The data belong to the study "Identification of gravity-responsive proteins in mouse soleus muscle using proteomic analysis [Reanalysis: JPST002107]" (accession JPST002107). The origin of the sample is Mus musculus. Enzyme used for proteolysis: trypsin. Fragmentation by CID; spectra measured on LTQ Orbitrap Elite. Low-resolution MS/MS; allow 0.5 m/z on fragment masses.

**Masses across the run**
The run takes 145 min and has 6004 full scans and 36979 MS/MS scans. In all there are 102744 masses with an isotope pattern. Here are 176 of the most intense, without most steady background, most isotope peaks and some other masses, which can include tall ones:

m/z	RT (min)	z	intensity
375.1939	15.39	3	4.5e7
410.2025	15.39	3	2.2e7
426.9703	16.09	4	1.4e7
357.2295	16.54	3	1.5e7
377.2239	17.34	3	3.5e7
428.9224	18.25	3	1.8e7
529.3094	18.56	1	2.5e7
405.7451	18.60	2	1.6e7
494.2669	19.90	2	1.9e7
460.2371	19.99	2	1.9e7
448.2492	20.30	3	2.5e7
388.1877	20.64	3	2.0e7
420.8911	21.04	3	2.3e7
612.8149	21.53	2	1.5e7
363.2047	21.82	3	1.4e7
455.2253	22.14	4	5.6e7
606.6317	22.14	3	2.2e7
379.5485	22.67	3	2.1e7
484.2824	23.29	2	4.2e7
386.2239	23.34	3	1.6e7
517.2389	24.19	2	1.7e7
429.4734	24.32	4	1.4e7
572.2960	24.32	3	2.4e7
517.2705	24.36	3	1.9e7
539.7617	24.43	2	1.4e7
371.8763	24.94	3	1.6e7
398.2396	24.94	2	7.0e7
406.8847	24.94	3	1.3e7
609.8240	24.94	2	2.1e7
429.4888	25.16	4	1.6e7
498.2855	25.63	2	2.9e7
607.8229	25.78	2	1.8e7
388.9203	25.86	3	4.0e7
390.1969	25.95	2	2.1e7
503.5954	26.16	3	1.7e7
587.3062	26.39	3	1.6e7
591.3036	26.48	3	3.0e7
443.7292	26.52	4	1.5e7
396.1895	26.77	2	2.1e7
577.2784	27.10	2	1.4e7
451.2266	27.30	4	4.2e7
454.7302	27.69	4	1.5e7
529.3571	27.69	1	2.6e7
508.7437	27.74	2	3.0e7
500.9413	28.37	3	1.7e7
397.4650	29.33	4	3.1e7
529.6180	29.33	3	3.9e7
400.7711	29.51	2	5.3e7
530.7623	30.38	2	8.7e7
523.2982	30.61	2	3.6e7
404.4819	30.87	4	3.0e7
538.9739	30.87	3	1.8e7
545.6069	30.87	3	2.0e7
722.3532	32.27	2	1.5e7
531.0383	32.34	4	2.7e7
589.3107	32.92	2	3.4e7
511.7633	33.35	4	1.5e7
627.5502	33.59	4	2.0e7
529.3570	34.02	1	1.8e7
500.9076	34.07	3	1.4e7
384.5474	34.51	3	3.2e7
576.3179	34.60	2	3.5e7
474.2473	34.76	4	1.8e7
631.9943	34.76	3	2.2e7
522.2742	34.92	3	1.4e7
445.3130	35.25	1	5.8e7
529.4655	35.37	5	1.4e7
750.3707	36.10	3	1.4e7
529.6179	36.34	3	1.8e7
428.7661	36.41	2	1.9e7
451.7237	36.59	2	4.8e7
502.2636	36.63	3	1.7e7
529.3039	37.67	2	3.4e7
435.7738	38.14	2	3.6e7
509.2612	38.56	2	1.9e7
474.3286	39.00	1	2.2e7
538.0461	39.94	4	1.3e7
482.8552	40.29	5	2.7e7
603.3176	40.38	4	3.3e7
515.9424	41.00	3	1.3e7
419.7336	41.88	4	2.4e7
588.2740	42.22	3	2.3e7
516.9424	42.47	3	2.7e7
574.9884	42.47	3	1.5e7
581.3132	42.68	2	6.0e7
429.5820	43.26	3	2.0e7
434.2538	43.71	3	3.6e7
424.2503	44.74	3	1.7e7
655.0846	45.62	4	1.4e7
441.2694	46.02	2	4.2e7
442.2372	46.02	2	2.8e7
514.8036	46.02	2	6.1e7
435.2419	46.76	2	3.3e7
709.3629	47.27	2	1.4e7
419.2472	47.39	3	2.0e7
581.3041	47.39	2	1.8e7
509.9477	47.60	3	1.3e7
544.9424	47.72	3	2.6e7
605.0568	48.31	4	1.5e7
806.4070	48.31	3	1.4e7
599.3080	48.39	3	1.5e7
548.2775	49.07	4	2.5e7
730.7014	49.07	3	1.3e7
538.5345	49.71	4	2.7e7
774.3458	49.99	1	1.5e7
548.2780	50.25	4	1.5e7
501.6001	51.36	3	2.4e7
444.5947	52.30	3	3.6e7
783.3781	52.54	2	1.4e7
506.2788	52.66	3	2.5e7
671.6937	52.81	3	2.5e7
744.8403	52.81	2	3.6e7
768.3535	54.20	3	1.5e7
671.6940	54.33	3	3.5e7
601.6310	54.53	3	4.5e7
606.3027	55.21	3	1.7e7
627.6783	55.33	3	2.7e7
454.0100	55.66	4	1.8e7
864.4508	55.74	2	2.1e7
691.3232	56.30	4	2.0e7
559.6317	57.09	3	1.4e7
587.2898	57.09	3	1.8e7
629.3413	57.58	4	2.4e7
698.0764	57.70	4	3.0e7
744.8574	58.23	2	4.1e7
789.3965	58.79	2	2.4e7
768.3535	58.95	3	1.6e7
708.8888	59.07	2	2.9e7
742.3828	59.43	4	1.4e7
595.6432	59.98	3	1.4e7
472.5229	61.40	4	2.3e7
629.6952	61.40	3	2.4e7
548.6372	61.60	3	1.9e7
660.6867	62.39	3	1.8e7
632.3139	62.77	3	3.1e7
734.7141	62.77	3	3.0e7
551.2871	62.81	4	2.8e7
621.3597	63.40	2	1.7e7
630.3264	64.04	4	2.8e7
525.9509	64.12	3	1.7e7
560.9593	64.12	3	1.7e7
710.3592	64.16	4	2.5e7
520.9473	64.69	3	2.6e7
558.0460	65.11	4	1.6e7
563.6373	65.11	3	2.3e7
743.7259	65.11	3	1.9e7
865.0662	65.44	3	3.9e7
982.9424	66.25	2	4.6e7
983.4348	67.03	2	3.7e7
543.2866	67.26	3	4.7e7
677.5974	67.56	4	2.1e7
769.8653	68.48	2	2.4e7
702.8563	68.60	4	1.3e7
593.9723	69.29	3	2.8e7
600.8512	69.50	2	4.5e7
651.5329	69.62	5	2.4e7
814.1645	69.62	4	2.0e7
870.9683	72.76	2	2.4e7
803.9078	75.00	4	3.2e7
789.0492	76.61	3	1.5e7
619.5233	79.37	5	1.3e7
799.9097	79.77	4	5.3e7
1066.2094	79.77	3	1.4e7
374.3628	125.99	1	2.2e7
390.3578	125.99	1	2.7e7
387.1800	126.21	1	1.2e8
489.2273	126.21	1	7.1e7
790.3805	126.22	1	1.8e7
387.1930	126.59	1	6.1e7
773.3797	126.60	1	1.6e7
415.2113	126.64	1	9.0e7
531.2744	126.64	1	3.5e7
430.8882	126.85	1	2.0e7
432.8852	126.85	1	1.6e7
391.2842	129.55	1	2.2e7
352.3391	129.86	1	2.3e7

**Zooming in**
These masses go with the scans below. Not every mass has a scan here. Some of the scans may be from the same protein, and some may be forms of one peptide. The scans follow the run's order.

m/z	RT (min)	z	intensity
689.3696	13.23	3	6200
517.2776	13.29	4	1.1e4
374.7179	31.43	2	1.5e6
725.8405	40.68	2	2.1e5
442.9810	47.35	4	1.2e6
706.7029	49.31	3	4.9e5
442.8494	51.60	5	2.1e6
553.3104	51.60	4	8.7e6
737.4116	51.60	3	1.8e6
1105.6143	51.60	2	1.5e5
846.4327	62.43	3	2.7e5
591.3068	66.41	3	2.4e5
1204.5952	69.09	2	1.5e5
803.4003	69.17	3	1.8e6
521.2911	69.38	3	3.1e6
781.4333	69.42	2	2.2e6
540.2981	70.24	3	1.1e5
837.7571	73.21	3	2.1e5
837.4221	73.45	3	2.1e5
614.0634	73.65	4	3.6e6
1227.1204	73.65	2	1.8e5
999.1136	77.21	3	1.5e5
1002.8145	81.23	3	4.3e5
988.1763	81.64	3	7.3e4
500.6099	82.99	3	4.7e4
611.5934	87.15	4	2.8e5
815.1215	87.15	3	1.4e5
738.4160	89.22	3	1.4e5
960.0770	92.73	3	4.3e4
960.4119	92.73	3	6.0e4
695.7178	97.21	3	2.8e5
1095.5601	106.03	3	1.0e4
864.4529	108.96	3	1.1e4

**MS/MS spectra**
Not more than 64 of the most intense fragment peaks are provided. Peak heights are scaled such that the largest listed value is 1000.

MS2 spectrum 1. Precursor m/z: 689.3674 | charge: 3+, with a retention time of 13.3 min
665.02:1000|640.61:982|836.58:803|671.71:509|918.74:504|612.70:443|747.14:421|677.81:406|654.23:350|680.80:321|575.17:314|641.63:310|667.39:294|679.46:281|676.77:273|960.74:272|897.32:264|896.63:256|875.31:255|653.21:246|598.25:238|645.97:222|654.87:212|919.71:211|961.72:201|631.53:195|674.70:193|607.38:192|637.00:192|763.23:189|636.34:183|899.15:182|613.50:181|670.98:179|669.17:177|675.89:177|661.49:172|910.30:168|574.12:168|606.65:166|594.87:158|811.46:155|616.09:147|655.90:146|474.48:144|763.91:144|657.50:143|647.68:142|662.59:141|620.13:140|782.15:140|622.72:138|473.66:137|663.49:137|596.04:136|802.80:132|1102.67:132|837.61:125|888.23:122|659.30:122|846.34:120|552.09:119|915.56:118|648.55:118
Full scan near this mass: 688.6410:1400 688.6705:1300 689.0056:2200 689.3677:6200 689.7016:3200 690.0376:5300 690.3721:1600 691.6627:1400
Peak identities: [(640.61, "y5"), (836.58, "y7"), (671.71, "b6"), (918.74, "y16 2+"), (747.14, "y13 2+"), (641.63, "y5 iso1"), (960.74, "b17 2+"), (896.63, "b16 2+"), (875.31, "y15 2+"), (616.09, "b11 2+"), (1102.67, "b10"), (837.61, "y7 iso1"), (552.09, "b10 2+")]
Best hit: TESKKPQSSEQPVVHEKK
Match probability: 0.99
Protein: Calpastatin (Cast, P51125)

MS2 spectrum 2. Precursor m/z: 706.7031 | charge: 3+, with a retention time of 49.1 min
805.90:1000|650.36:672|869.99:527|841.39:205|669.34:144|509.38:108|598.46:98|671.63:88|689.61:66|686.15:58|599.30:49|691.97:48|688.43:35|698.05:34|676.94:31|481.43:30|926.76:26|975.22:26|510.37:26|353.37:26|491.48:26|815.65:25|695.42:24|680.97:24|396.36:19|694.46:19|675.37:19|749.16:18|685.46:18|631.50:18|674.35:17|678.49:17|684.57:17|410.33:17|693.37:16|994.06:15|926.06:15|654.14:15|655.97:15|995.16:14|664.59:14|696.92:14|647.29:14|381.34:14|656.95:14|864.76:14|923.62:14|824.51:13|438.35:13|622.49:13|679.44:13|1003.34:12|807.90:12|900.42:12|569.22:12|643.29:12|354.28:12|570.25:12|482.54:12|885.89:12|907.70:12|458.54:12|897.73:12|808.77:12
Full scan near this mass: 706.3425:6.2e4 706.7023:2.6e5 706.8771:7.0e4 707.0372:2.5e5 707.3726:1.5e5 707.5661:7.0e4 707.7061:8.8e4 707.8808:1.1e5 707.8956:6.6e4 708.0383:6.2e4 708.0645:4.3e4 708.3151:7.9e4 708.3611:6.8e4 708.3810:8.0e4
Peak identities: [(805.90, "y16 2+"), (650.36, "y20 3+"), (841.39, "y17 2+"), (669.34, "y21 3+"), (509.38, "b6"), (598.46, "y12 2+"), (510.37, "b6 iso1")]
Best hit: LGPLGAP(ox)GEDGRP(ox)GPP(ox)GSIGIR
Match probability: 0.65
Lower-ranked matches: something else (prob. 0.35)
Protein: Collagen alpha-2(V) chain (Col5a2, Q3U962), if the peptide is right

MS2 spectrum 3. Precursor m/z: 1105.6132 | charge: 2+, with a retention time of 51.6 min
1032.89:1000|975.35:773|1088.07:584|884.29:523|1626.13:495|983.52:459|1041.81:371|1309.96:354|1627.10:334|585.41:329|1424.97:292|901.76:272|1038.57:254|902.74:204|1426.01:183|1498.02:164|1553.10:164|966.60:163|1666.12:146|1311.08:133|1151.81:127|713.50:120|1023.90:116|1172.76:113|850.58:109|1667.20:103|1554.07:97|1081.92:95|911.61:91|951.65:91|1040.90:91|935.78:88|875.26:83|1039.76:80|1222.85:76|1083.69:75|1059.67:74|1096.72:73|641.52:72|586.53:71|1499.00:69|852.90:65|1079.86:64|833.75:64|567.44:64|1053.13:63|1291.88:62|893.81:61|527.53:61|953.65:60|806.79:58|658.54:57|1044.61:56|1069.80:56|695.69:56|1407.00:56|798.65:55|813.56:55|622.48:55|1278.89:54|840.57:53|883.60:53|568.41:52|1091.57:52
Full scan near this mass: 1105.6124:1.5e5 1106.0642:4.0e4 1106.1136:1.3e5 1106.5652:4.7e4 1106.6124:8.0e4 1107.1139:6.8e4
Peak identities: [(975.35, "y18 2+"), (1626.13, "b15"), (983.52, "b18 2+"), (1041.81, "b10-H2O"), (1309.96, "y12"), (1627.10, "b15 iso1"), (585.41, "y5"), (1424.97, "y13"), (901.76, "b8"), (1038.57, "y9"), (1426.01, "y13 iso1"), (1498.02, "b14"), (1553.10, "y14"), (1666.12, "y15"), (1311.08, "y12 iso1"), (1151.81, "y10"), (713.50, "y6"), (1172.76, "b11"), (850.58, "y7"), (1667.20, "y15 iso1"), (1554.07, "y14 iso1"), (951.65, "y8"), (1039.76, "y9 iso1"), (1222.85, "y11"), (1059.67, "b10"), (1096.72, "prec-H2O 2+"), (641.52, "b6-NH3"), (586.53, "y5 iso1"), (1499.00, "b14 iso1"), (1291.88, "y12-H2O"), (527.53, "b5-H2O"), (658.54, "b6"), (695.69, "y6-H2O"), (1407.00, "y13-H2O"), (883.60, "b8-H2O")]
Best hit: FNPSVLKDSALSTHKPIEVK
Match probability: 0.99
Protein: Isoform 2 of LIM domain-binding protein 3 (Ldb3, Q9JKS4-2) (or a close relative)

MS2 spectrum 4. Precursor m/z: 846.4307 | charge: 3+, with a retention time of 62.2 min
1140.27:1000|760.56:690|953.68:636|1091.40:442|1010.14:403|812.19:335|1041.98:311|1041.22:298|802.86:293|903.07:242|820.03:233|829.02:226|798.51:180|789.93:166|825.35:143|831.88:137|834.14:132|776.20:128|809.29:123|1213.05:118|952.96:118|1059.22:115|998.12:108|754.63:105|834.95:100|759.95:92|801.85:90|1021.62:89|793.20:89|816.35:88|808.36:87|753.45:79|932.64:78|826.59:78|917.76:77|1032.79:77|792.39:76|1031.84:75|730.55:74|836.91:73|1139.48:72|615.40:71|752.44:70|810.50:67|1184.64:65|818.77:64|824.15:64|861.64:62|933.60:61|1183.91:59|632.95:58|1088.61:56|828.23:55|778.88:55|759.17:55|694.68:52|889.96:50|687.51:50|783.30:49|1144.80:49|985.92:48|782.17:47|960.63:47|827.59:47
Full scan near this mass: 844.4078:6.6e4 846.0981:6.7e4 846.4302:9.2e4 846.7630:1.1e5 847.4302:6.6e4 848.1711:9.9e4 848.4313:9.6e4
Peak identities: [(1140.27, "y19 2+"), (760.56, "y19 3+"), (953.68, "y16 2+"), (1091.40, "y18 2+"), (1010.14, "y17 2+"), (802.86, "y13 2+"), (903.07, "y15 2+"), (798.51, "y20 3+"), (932.64, "y7"), (960.63, "b17 2+")]
Best hit: SGNPYITLSSQDINN(deam)KWDTVRK
Match probability: 0.35
Lower-ranked matches: SGNPYITLSSQ(deam)DINNKWDTVRK (prob. 0.30); SGNPYITLSSQDIN(deam)NKWDTVRK (prob. 0.20); something else (prob. 0.15)
Protein: Alpha-actinin-3 (Actn3, O88990)

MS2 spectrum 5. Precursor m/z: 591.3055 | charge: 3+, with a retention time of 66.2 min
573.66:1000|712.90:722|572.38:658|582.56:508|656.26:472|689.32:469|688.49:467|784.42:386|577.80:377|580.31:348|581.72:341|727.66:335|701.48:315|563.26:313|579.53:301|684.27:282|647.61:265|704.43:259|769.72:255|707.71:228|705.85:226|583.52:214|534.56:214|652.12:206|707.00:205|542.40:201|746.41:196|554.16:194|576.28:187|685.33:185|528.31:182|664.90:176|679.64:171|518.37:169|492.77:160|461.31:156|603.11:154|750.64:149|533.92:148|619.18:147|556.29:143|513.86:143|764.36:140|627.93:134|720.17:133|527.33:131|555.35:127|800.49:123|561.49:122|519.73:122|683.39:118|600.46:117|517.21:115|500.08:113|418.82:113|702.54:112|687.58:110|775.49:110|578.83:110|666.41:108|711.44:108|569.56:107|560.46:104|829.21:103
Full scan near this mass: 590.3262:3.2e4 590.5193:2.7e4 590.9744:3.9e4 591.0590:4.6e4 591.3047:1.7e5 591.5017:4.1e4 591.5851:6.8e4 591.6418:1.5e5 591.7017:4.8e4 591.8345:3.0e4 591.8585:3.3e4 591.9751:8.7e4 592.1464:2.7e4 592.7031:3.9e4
Peak identities: [(656.26, "b10 2+"), (689.32, "y6"), (705.85, "b11 2+"), (542.40, "b8 2+"), (492.77, "b7 2+"), (461.31, "y4"), (556.29, "y9 2+")]
Best hit: (cam)-NKTFLC(cam)YVVEVQSK
Match probability: 0.25
Lower-ranked matches: NK(cam)TFLC(cam)YVVEVQSK (prob. 0.15); something else (prob. 0.60)
Protein: C->U-editing enzyme APOBEC-2 (Apobec2, Q9WV35), if the peptide is right

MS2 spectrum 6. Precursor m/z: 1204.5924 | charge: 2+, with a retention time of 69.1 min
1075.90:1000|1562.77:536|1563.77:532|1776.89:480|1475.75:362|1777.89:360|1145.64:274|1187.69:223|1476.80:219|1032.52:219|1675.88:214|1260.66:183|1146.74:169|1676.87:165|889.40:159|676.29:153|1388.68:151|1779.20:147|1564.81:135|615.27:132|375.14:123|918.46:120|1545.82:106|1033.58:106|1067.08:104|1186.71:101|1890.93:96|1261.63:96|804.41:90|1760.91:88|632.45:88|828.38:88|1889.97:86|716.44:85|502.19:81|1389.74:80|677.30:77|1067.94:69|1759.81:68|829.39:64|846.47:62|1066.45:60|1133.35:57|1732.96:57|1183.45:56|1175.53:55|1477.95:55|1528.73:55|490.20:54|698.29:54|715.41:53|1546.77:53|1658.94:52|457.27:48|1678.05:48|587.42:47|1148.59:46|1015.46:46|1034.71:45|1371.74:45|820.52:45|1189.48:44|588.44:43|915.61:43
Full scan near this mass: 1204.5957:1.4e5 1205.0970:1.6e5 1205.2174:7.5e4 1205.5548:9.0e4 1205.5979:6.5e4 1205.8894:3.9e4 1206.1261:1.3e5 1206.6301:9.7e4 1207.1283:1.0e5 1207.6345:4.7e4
Peak identities: [(1075.90, "y18 2+"), (1562.77, "y13"), (1563.77, "y13 iso1"), (1776.89, "y15"), (1475.75, "y12"), (1777.89, "y15 iso1"), (1145.64, "y9"), (1476.80, "y12 iso1"), (1032.52, "y8"), (1675.88, "y14"), (1260.66, "y10"), (1146.74, "y9 iso1"), (1676.87, "y14 iso1"), (889.40, "y15 2+"), (676.29, "y5"), (1388.68, "y11"), (615.27, "b6-NH3"), (375.14, "y3"), (918.46, "y7"), (1545.82, "y13-NH3"), (1033.58, "y8 iso1"), (1890.93, "y16 iso1"), (1261.63, "y10 iso1"), (804.41, "y6"), (1760.91, "y15-NH3 iso1"), (632.45, "b6"), (828.38, "b8-H2O"), (1889.97, "y16"), (716.44, "b7-NH3"), (502.19, "b5-NH3"), (1389.74, "y11 iso1"), (677.30, "y5 iso1"), (1759.81, "y15-NH3"), (846.47, "b8"), (1732.96, "b16"), (490.20, "y4"), (715.41, "b7-H2O"), (1546.77, "y13-NH3 iso1"), (1658.94, "y14-NH3"), (1148.59, "b11"), (1015.46, "y8-NH3"), (1371.74, "y11-NH3")]
Best hit: SGNPYITLSSQDINNKWDTVR
Match probability: 0.99
Protein: Alpha-actinin-3 (Actn3, O88990)

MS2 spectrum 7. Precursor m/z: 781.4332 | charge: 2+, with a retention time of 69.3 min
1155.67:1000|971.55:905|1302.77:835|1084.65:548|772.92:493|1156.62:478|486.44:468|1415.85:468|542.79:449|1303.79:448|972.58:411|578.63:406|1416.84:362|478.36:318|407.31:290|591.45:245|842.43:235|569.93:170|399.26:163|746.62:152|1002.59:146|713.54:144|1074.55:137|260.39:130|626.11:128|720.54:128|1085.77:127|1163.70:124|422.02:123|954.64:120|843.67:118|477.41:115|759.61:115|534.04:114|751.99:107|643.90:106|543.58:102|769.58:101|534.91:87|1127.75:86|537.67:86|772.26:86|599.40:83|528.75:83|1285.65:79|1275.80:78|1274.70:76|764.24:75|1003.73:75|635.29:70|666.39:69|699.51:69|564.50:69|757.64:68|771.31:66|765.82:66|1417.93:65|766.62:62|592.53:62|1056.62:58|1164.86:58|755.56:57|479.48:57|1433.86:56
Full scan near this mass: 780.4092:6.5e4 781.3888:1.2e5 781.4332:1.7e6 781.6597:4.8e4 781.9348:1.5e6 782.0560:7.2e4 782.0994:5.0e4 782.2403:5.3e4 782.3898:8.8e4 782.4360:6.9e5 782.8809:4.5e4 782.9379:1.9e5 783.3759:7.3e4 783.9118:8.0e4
Peak identities: [(1155.67, "b10"), (971.55, "b8"), (1302.77, "b11"), (1084.65, "b9"), (772.92, "prec-H2O 2+"), (1156.62, "b10 iso1"), (486.44, "b4 or b8 2+"), (1415.85, "b12"), (542.79, "b9 2+"), (1303.79, "b11 iso1"), (972.58, "b8 iso1"), (578.63, "b10 2+"), (1416.84, "b12 iso1"), (478.36, "y4"), (407.31, "y3"), (591.45, "y5"), (842.43, "b7"), (399.26, "b3"), (713.54, "b6"), (260.39, "y2"), (720.54, "y6"), (1085.77, "b9 iso1"), (1163.70, "y10"), (422.02, "b7 2+"), (599.40, "b5"), (1285.65, "b11-NH3"), (1275.80, "y11-NH3"), (592.53, "y5 iso1"), (1056.62, "a9"), (1164.86, "y10 iso1"), (479.48, "y4 iso1")]
Best hit: RIESLNEEIAFLK
Match probability: 0.99
Protein: Desmin (Des, P31001)

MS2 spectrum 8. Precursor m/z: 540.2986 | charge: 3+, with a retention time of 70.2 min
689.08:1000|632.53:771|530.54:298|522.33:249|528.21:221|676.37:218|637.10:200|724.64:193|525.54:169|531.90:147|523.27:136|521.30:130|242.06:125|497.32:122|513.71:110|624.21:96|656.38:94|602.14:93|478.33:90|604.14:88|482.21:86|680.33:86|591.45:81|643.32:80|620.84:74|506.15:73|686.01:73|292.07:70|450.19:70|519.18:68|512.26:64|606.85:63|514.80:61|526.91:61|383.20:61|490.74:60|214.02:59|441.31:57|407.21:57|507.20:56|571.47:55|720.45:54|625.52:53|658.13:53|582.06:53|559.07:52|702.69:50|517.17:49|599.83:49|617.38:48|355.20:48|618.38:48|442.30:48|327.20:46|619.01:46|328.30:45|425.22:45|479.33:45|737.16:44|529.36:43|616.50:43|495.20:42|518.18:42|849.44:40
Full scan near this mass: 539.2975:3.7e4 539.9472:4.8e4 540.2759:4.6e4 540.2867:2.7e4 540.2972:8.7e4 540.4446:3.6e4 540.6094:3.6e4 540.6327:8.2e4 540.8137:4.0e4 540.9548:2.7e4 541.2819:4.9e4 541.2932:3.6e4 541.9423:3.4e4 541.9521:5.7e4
Compared with scan 7, this peptide measures about 57.02 Da heavier. Shared peaks include that scan's y3, y4, y5 and y6. Shifted by that mass, divided by the ion's charge: scan 7's b5 to 656.38, b9 2+ to 571.47, b10 2+ to 606.85.
Peak identities: [(656.38, "b5"), (478.33, "y4"), (482.21, "y8 2+"), (680.33, "b11 2+"), (591.45, "y5"), (606.85, "b10 2+"), (214.02, "b1"), (407.21, "y3"), (571.47, "b9 2+"), (720.45, "y6"), (327.20, "b2"), (425.22, "y7 2+"), (849.44, "y7")]
Best hit: (cam)-RIESLNEEIAFLK
Match probability: 0.80
Lower-ranked matches: RIE(cam)SLNEEIAFLK (prob. 0.05); something else (prob. 0.15)
Protein: Desmin (Des, P31001)

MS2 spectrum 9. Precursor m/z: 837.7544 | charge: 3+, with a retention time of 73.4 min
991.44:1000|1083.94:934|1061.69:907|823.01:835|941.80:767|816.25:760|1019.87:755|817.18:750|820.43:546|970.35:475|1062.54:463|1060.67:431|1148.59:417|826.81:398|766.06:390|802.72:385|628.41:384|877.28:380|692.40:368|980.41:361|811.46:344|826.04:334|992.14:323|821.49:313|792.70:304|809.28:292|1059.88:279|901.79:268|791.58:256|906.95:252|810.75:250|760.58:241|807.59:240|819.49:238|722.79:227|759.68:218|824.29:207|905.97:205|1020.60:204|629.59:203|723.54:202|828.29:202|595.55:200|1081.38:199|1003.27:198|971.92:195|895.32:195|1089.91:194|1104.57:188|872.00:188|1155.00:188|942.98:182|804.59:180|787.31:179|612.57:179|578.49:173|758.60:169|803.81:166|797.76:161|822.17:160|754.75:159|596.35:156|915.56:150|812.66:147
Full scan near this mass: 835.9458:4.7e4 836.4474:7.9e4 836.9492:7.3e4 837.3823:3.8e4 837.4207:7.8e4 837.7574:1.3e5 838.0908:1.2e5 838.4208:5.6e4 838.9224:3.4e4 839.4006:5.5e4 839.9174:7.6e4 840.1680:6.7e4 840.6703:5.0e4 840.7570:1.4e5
Peak identities: [(991.44, "y16 2+"), (1083.94, "y17 2+"), (941.80, "y15 2+"), (820.43, "y13 2+"), (1148.59, "y18 2+"), (877.28, "y14 2+"), (980.41, "b16 2+"), (578.49, "y9 2+")]
Best hit: TNEK(cm)VELQELNDRFANYIEK
Match probability: 0.30
Lower-ranked matches: something else (prob. 0.70)
Protein: Desmin (Des, P31001), if the peptide is right

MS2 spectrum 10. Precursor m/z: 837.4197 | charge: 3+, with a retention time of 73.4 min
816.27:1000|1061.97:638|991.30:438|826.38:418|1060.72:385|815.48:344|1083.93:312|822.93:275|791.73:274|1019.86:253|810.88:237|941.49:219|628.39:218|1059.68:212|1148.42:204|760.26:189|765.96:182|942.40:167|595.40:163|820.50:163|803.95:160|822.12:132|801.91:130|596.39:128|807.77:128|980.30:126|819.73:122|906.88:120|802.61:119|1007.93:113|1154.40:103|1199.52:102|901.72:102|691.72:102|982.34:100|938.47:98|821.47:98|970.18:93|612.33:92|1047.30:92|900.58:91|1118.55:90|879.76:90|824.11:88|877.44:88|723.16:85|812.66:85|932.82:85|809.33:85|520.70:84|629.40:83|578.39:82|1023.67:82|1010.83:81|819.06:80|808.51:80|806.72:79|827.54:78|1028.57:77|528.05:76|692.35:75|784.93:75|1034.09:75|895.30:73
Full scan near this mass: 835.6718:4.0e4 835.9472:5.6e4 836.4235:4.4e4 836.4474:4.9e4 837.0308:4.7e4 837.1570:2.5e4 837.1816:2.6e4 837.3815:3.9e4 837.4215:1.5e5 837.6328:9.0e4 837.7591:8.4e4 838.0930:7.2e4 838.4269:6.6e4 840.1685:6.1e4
Peak identities: [(1061.97, "b17 2+"), (991.30, "y16 2+"), (1083.93, "y17 2+"), (941.49, "y15 2+"), (1148.42, "y18 2+"), (820.50, "y13 2+"), (980.30, "b16 2+"), (612.33, "b5-NH3 or b10-H2O 2+"), (692.35, "y11 2+")]
Best hit: TNEK(cam)VELQELNDRFANYIEK
Match probability: 0.45
Lower-ranked matches: (cam)-TNEKVELQELNDRFANYIEK (prob. 0.20); TNE(cam)KVELQELNDRFANYIEK (prob. 0.05); something else (prob. 0.30)
Protein: Desmin (Des, P31001), if the peptide is right

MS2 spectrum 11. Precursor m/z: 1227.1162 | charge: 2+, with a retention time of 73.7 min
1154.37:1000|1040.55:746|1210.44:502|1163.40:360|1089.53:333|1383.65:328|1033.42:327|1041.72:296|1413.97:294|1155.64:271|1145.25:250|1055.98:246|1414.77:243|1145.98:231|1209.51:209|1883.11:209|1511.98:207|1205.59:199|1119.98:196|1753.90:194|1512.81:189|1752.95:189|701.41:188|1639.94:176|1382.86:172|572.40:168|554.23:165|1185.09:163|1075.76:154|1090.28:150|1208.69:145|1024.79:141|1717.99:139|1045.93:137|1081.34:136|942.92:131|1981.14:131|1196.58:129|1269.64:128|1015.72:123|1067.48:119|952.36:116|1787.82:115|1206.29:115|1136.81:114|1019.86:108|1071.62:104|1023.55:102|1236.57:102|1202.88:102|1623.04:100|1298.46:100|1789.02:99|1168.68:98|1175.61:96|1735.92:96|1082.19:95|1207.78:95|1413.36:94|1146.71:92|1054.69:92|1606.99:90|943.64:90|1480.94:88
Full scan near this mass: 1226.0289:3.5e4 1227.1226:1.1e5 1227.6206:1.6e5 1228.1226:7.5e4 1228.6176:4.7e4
Peak identities: [(1154.37, "b19 2+"), (1040.55, "y8"), (1089.53, "b18 2+"), (1033.42, "b17 2+"), (1041.72, "y8 iso1"), (1413.97, "b12"), (1155.64, "y9"), (1414.77, "b12 iso1"), (1511.98, "y12"), (1119.98, "y18 2+"), (1753.90, "y14 iso1"), (1512.81, "y12 iso1"), (1752.95, "y14"), (701.41, "b6"), (1639.94, "y13"), (1382.86, "y11"), (572.40, "b5"), (554.23, "b5-H2O"), (1981.14, "y16"), (1269.64, "y10"), (1787.82, "b15"), (1071.62, "b9"), (1023.55, "y8-NH3"), (1735.92, "y14-NH3"), (1054.69, "b9-NH3")]
Best hit: TNEKVELQELNDRFANYIEK
Match probability: 0.99
Protein: Desmin (Des, P31001)

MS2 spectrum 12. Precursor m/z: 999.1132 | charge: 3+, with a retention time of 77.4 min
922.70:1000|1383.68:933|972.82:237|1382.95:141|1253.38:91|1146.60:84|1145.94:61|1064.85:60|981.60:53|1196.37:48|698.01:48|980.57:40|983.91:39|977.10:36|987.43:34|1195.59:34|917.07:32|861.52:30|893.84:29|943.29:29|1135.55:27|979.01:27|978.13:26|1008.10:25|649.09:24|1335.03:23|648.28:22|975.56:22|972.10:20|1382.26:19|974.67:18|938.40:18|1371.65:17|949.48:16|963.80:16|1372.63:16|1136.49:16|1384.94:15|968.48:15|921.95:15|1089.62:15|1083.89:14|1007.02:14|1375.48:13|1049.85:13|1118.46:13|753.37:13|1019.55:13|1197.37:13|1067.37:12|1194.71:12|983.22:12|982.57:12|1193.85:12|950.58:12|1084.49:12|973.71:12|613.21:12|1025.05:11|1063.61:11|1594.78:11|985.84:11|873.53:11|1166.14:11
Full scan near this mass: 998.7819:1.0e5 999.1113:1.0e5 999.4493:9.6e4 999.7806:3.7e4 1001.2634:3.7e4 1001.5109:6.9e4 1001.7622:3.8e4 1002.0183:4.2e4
Peak identities: [(922.70, "y23 3+"), (1382.95, "y23 2+"), (1253.38, "y21 2+"), (1145.94, "y19 2+"), (1064.85, "y18 2+"), (698.01, "y12 2+"), (983.91, "b17 2+"), (1195.59, "y20 2+"), (943.29, "y16 2+"), (648.28, "y11 2+")]
Best hit: TQPYDVYDQVEFDVPIGSRGDC(cam)YDR via the M+1 peak
Match probability: 0.85
Lower-ranked matches: something else (prob. 0.15)
Protein: NADH dehydrogenase [ubiquinone] iron-sulfur protein 2, mitochondrial (Ndufs2, Q91WD5)

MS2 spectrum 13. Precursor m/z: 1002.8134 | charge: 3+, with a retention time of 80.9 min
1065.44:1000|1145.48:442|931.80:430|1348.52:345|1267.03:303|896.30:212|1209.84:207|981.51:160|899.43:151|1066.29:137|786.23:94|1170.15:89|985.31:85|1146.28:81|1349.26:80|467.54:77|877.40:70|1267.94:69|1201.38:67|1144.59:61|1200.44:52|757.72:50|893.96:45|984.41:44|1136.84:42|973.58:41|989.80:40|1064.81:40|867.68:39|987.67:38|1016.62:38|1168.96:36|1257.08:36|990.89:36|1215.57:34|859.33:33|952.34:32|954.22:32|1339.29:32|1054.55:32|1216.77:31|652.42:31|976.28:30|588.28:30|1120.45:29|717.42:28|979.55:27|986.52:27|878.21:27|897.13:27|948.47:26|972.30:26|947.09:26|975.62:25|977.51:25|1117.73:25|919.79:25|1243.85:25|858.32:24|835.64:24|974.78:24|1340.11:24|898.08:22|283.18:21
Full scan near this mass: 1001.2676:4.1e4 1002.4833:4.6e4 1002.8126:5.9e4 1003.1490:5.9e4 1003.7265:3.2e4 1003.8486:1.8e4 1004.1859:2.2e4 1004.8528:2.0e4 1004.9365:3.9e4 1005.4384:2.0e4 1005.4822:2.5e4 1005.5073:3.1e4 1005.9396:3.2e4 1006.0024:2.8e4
Peak identities: [(1065.44, "y19 2+"), (1145.48, "y20 2+"), (931.80, "y16 2+"), (1348.52, "y23 2+"), (1267.03, "y22 2+"), (896.30, "y15 2+"), (1209.84, "y21 2+"), (981.51, "y17 2+"), (899.43, "y23 3+"), (786.23, "y13 2+ or b14-H2O 2+"), (877.40, "b6"), (1144.59, "b9"), (717.42, "b5"), (878.21, "b6 iso1"), (283.18, "a2")]
Best hit: YFYDQC(cam)PAVAGYGPIEQLPDYN(deam)RIR
Match probability: 0.70
Lower-ranked matches: YFYDQC(cam)PAVAGYGPIEQ(deam)LPDYNRIR (prob. 0.20)
Protein: Cytochrome b-c1 complex subunit 1, mitochondrial (Uqcrc1, Q9CZ13)

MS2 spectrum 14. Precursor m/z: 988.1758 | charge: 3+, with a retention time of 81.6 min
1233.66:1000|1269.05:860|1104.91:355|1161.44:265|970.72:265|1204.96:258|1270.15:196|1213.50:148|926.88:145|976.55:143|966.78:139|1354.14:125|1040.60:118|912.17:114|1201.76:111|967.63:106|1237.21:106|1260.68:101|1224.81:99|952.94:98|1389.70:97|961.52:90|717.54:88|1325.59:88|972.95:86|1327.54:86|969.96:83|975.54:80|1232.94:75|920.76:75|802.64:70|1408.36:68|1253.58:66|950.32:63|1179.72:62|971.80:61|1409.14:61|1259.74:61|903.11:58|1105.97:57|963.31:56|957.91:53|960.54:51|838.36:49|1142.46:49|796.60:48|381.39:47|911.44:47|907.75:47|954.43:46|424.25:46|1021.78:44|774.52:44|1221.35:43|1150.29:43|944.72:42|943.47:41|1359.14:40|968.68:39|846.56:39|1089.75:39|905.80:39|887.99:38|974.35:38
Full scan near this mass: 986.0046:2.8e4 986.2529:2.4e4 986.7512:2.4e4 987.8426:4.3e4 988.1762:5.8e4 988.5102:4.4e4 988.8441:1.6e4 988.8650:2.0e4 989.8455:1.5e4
Peak identities: [(1233.66, "y21 2+"), (1269.05, "y22 2+"), (1104.91, "y18 2+"), (1161.44, "y19 2+"), (1213.50, "b23 2+"), (926.88, "y25 3+"), (1354.14, "y24 2+"), (1040.60, "y17 2+"), (912.17, "y15 2+"), (1224.81, "y21-H2O 2+"), (1389.70, "y25 2+"), (1325.59, "y23 2+"), (1327.54, "b25 2+"), (838.36, "y14 2+"), (424.25, "y3")]
Best hit: LAAGLAGSLEEQM(ox)AGLRQQ(deam)EQNIINYK
Match probability: 0.20
Lower-ranked matches: LAAGLAGSLEEQM(ox)AGLRQQEQN(deam)IINYK (prob. 0.20); LAAGLAGSLEEQ(deam)M(ox)AGLRQQEQNIINYK (prob. 0.15); LAAGLAGSLEEQM(ox)AGLRQ(deam)QEQNIINYK (prob. 0.15); something else (prob. 0.30)
Protein: Alpha-actinin-3 (Actn3, O88990), if the peptide is right

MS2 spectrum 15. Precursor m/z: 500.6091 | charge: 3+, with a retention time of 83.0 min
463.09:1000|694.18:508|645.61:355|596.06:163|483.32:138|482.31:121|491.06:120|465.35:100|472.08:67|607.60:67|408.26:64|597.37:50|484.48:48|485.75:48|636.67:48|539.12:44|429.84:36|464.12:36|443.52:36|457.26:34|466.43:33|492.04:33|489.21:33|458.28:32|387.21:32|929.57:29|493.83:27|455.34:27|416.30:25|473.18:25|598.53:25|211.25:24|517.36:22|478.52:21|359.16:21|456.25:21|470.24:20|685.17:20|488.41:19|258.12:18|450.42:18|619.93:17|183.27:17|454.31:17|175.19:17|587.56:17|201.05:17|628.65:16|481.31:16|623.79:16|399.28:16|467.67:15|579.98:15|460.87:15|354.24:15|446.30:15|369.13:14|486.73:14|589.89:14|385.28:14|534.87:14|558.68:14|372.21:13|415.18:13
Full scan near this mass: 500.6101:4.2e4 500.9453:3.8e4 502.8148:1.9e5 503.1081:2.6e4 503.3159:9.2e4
Peak identities: [(463.09, "y10 3+"), (694.18, "y10 2+"), (645.61, "y9 2+"), (596.06, "y8 2+"), (465.35, "y6 2+"), (597.37, "y4"), (929.57, "y6"), (598.53, "y4 iso1"), (211.25, "b2")]
Best hit: LPVNFFK(cam)FQFR
Match probability: 0.70
Lower-ranked matches: something else (prob. 0.30)
Protein: C->U-editing enzyme APOBEC-2 (Apobec2, Q9WV35), if the peptide is right

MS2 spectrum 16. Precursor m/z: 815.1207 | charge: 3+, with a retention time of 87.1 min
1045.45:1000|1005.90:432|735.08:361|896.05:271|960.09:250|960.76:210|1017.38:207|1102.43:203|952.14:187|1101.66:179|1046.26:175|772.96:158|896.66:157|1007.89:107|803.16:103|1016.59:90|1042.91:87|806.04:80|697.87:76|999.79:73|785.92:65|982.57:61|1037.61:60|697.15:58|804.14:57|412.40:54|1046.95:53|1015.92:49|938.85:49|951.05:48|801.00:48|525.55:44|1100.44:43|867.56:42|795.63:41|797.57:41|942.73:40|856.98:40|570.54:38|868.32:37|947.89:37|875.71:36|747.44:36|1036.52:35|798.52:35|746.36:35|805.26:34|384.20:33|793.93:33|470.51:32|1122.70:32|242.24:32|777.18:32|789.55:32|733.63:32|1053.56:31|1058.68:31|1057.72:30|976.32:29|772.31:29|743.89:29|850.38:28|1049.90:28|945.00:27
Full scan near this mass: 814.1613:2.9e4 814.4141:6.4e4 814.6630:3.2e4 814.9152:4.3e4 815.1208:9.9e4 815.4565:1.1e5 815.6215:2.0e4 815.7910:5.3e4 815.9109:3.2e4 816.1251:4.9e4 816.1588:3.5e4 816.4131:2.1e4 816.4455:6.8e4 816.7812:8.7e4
Peak identities: [(1045.45, "y18 2+"), (735.08, "y19 3+"), (896.05, "y15 2+"), (960.09, "y16 2+"), (1101.66, "y19 2+"), (1007.89, "y17-H2O 2+ or y17-NH3 2+"), (803.16, "y13 2+"), (1016.59, "y17 2+"), (412.40, "b5"), (867.56, "y14 2+"), (746.36, "y12 2+"), (1122.70, "y9"), (242.24, "b3")]
Best hit: GAILGIQGEIQKIC(cam)QTYGLRPK
Match probability: 0.99
Protein: Alpha-actinin-3 (Actn3, O88990)

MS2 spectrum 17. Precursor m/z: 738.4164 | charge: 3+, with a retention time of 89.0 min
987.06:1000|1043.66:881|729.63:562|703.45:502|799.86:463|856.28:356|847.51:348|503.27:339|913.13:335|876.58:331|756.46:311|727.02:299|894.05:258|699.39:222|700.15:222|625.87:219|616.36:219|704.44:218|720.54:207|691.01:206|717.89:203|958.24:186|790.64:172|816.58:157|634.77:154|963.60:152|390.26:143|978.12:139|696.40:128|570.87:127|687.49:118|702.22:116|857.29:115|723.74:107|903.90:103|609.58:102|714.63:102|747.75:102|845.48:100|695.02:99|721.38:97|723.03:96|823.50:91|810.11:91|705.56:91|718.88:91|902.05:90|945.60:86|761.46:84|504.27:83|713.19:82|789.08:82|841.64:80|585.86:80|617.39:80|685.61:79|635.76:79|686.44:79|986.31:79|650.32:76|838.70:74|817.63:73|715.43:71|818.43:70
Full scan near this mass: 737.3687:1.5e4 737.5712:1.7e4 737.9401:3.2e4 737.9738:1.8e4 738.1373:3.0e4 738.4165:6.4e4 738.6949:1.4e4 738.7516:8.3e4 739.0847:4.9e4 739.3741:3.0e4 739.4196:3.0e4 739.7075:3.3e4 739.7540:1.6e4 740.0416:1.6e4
Peak identities: [(703.45, "y6"), (799.86, "b14 2+"), (856.28, "b15 2+"), (503.27, "y4"), (699.39, "b12 2+"), (616.36, "y5"), (704.44, "y6 iso1"), (816.58, "y7"), (634.77, "b11 2+"), (390.26, "y3"), (945.60, "y8"), (504.27, "y4 iso1"), (617.39, "y5 iso1"), (685.61, "y6-H2O"), (817.63, "y7 iso1")]
Best hit: KISVPRDVMLEELSLLTNR
Match probability: 0.90
Protein: Myozenin-1 (Myoz1, Q9JK37)

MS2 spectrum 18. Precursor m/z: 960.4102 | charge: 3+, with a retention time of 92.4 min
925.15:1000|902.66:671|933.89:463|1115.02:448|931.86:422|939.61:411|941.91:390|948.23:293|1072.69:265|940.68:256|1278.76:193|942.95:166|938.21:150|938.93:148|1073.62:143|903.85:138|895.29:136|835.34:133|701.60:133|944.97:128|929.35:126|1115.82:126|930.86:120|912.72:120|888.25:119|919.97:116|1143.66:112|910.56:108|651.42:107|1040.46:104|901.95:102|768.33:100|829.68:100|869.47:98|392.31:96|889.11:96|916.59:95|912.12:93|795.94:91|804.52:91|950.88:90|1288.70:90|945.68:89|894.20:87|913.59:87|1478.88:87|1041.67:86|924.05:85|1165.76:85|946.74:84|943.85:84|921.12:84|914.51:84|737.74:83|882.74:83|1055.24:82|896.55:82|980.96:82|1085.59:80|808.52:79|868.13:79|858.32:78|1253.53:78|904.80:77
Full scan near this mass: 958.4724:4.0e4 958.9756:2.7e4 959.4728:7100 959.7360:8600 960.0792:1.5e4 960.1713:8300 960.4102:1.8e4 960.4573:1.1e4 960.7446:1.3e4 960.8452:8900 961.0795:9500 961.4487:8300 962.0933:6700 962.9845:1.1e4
Peak identities: [(1072.69, "y9"), (1278.76, "b13"), (1073.62, "y9 iso1"), (895.29, "b19-H2O 2+"), (912.72, "y8"), (1143.66, "y10"), (651.42, "y6"), (869.47, "b10-H2O"), (392.31, "y4"), (913.59, "y8 iso1"), (1478.88, "b15")]
Best hit: GTGGDSGPEEDYLSLGAEAC(cam)NFMQSSAK via the M+1 peak
Match probability: 0.65
Lower-ranked matches: GTGGDSGPEEDYLSLGAEAC(cam)N(deam)FMQSSAK (prob. 0.20); something else (prob. 0.15)
Protein: Synaptopodin-2 (Synpo2, Q91YE8)

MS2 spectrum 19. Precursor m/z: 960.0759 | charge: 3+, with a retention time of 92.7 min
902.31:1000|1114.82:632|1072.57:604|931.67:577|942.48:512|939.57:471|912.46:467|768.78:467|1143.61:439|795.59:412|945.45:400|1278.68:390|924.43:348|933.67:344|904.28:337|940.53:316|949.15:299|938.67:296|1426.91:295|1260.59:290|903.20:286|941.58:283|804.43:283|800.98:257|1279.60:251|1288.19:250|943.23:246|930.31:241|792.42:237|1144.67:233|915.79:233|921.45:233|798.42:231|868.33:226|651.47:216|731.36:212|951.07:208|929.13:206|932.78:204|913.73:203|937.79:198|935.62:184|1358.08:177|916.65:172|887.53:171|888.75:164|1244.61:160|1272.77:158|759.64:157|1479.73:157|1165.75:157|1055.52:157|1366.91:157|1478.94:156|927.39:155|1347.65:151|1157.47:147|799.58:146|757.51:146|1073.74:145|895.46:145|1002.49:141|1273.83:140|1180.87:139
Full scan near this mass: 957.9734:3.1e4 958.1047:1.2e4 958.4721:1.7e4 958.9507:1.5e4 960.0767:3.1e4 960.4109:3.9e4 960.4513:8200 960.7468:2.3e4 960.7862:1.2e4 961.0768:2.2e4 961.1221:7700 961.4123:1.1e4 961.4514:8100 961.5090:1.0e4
Peak identities: [(1114.82, "b22 2+"), (1072.57, "y9"), (912.46, "y8"), (768.78, "b16 2+"), (1143.61, "y10"), (1278.68, "b13"), (904.28, "b19 2+"), (1260.59, "b13-H2O"), (800.98, "y15 2+"), (1279.60, "b13 iso1"), (1144.67, "y10 iso1"), (798.42, "y7"), (651.47, "y6"), (887.53, "b10"), (1272.77, "y11"), (759.64, "b16-H2O 2+"), (1055.52, "y9-NH3"), (1366.91, "b27 2+"), (799.58, "y7 iso1"), (757.51, "y14 2+"), (1073.74, "y9 iso1"), (1002.49, "b11"), (1273.83, "y11 iso1")]
Best hit: GTGGDSGPEEDYLSLGAEAC(cam)NFMQSSAK
Match probability: 0.90
Protein: Synaptopodin-2 (Synpo2, Q91YE8)

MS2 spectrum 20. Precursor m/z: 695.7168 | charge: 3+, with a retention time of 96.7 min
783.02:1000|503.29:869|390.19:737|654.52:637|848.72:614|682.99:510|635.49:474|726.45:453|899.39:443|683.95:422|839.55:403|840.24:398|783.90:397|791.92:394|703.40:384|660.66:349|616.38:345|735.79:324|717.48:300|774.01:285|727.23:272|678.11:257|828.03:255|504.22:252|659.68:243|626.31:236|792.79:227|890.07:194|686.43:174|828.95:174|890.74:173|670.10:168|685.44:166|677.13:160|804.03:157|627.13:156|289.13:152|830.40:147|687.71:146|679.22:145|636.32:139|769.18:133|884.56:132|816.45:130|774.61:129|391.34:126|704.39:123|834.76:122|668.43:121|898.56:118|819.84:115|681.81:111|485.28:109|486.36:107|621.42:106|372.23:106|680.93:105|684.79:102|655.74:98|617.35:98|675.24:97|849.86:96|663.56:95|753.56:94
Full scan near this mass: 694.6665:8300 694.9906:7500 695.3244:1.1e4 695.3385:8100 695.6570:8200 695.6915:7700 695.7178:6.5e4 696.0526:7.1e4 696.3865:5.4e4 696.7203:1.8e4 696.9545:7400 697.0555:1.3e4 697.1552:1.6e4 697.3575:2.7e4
Relative to scan 17, the neutral mass is about 128.10 Da lighter. Recurring here: that scan's y3, y4, y5, y6 and y7. Moved by the same mass, divided by the ion's charge: that scan's b12 2+ to 635.49 (b11 2+ here), b14 2+ to 735.79 (b13 2+ here), b15 2+ to 791.92 (b14 2+ here).
Peak identities: [(503.29, "y4"), (390.19, "y3"), (848.72, "b15 2+"), (635.49, "b11 2+"), (899.39, "b16 2+"), (791.92, "b14 2+"), (703.40, "y6"), (616.38, "y5"), (735.79, "b13 2+"), (504.22, "y4 iso1"), (289.13, "y2"), (816.45, "y7"), (391.34, "y3 iso1"), (704.39, "y6 iso1"), (668.43, "b6"), (898.56, "b8"), (485.28, "y4-H2O"), (372.23, "y3-H2O"), (617.35, "y5 iso1")]
Best hit: ISVPRDVMLEELSLLTNR
Match probability: 0.99
Protein: Myozenin-1 (Myoz1, Q9JK37)

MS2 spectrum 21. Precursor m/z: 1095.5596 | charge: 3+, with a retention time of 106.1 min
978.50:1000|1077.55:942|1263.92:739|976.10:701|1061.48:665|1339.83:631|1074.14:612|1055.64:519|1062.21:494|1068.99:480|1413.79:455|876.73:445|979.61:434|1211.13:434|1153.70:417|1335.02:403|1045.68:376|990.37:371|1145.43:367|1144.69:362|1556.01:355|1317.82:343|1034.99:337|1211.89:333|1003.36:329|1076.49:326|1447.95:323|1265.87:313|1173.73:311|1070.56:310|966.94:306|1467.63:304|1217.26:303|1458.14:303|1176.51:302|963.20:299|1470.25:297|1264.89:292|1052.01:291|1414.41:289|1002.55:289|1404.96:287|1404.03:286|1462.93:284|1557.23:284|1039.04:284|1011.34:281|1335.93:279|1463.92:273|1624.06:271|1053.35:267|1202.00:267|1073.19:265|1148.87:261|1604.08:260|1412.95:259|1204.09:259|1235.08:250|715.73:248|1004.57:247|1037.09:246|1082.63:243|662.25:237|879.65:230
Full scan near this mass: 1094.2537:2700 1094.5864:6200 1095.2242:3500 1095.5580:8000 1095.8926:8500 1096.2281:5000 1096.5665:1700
Peak identities: [(978.50, "y8"), (1077.55, "y9"), (1263.92, "y11"), (1068.99, "b21 2+"), (979.61, "y8 iso1"), (1153.70, "b23 2+"), (1335.02, "y12"), (1076.49, "y19 2+"), (1447.95, "y13"), (1264.89, "y11 iso1"), (1404.03, "b27-H2O 2+"), (1011.34, "b20 2+"), (1335.93, "y12 iso1"), (1202.00, "b24-H2O 2+"), (1148.87, "y10"), (1412.95, "b27 2+")]
Best hit: LGTTRAPSYGAGELLDFSLADAVNQEFLATR via the M+1 peak
Match probability: 0.35
Lower-ranked matches: something else (prob. 0.65)
Protein: Desmin (Des, P31001), if the peptide is right

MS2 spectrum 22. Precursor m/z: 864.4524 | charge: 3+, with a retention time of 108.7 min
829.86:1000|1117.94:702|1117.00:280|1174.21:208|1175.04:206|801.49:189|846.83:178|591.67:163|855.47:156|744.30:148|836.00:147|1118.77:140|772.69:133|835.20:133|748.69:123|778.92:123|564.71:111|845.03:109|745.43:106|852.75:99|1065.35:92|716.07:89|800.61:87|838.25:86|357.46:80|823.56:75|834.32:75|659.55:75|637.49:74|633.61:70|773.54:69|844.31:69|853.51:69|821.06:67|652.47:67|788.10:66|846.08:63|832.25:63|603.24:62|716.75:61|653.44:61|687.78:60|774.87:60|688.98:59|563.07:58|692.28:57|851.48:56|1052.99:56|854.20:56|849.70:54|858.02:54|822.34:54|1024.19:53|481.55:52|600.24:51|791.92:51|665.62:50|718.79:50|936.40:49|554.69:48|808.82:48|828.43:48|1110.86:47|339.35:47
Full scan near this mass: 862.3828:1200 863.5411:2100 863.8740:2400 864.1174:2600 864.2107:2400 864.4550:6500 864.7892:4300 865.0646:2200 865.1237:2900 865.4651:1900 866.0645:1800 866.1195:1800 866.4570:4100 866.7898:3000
Peak identities: none made
Best hit: unknown

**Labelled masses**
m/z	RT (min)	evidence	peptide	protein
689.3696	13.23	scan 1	TESKKPQSSEQPVVHEKK	Cast
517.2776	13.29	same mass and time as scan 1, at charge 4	TESKKPQSSEQPVVHEKK	Cast
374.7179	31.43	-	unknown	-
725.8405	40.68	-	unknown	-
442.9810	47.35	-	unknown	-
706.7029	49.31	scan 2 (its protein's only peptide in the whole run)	LGPLGAP(ox)GEDGRP(ox)GPP(ox)GSIGIR (uncertain)	Col5a2, if the peptide is right (rests on one peptide)
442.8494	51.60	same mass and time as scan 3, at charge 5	FNPSVLKDSALSTHKPIEVK	Ldb3 (or a close relative)
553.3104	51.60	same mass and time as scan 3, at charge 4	FNPSVLKDSALSTHKPIEVK	Ldb3 (or a close relative)
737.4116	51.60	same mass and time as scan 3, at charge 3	FNPSVLKDSALSTHKPIEVK	Ldb3 (or a close relative)
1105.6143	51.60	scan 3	FNPSVLKDSALSTHKPIEVK	Ldb3 (or a close relative)
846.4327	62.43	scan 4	SGNPYITLSSQDINN(deam)KWDTVRK (site uncertain)	Actn3
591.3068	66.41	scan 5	(cam)-NKTFLC(cam)YVVEVQSK (only a guess)	Apobec2, if the peptide is right
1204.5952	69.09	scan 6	SGNPYITLSSQDINNKWDTVR	Actn3
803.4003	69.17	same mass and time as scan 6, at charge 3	SGNPYITLSSQDINNKWDTVR	Actn3
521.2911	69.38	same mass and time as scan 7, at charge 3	RIESLNEEIAFLK	Des
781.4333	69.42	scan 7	RIESLNEEIAFLK	Des
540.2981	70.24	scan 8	(cam)-RIESLNEEIAFLK (site uncertain)	Des
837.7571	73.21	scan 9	TNEK(cm)VELQELNDRFANYIEK (only a guess)	Des, if the peptide is right
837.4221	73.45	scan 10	TNEK(cam)VELQELNDRFANYIEK (only a guess)	Des, if the peptide is right
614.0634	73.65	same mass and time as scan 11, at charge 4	TNEKVELQELNDRFANYIEK	Des
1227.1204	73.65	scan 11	TNEKVELQELNDRFANYIEK	Des
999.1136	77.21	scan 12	TQPYDVYDQVEFDVPIGSRGDC(cam)YDR via the M+1 peak	Ndufs2
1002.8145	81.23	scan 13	YFYDQC(cam)PAVAGYGPIEQLPDYN(deam)RIR (site uncertain)	Uqcrc1
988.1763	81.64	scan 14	LAAGLAGSLEEQM(ox)AGLRQQ(deam)EQNIINYK (only a guess)	Actn3, if the peptide is right
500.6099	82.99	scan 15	LPVNFFK(cam)FQFR (uncertain)	Apobec2, if the peptide is right
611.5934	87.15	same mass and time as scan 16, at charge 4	GAILGIQGEIQKIC(cam)QTYGLRPK	Actn3
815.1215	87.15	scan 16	GAILGIQGEIQKIC(cam)QTYGLRPK	Actn3
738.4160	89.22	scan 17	KISVPRDVMLEELSLLTNR	Myoz1
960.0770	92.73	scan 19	GTGGDSGPEEDYLSLGAEAC(cam)NFMQSSAK	Synpo2
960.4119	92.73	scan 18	GTGGDSGPEEDYLSLGAEAC(cam)NFMQSSAK via the M+1 peak (uncertain)	Synpo2
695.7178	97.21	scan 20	ISVPRDVMLEELSLLTNR	Myoz1
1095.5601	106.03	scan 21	LGTTRAPSYGAGELLDFSLADAVNQEFLATR via the M+1 peak (only a guess)	Des, if the peptide is right
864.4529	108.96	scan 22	unknown	-

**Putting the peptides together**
- Scans 4, 6 and 16: 3 peptides of Alpha-actinin-3 (Actn3, O88990). These scans cover residues 579-622 of its 900 residues. Scan 14 may belong here too.
- Scans 7, 8 and 11: 2 peptides of Desmin (Des, P31001). These scans cover residues 105-124 and 227-239 of its 469 residues. Scans 9, 10 and 21 may belong here too.
- Scans 17 and 20: 2 peptides of Myozenin-1 (Myoz1, Q9JK37). These scans cover residues 37-55 of its 296 residues.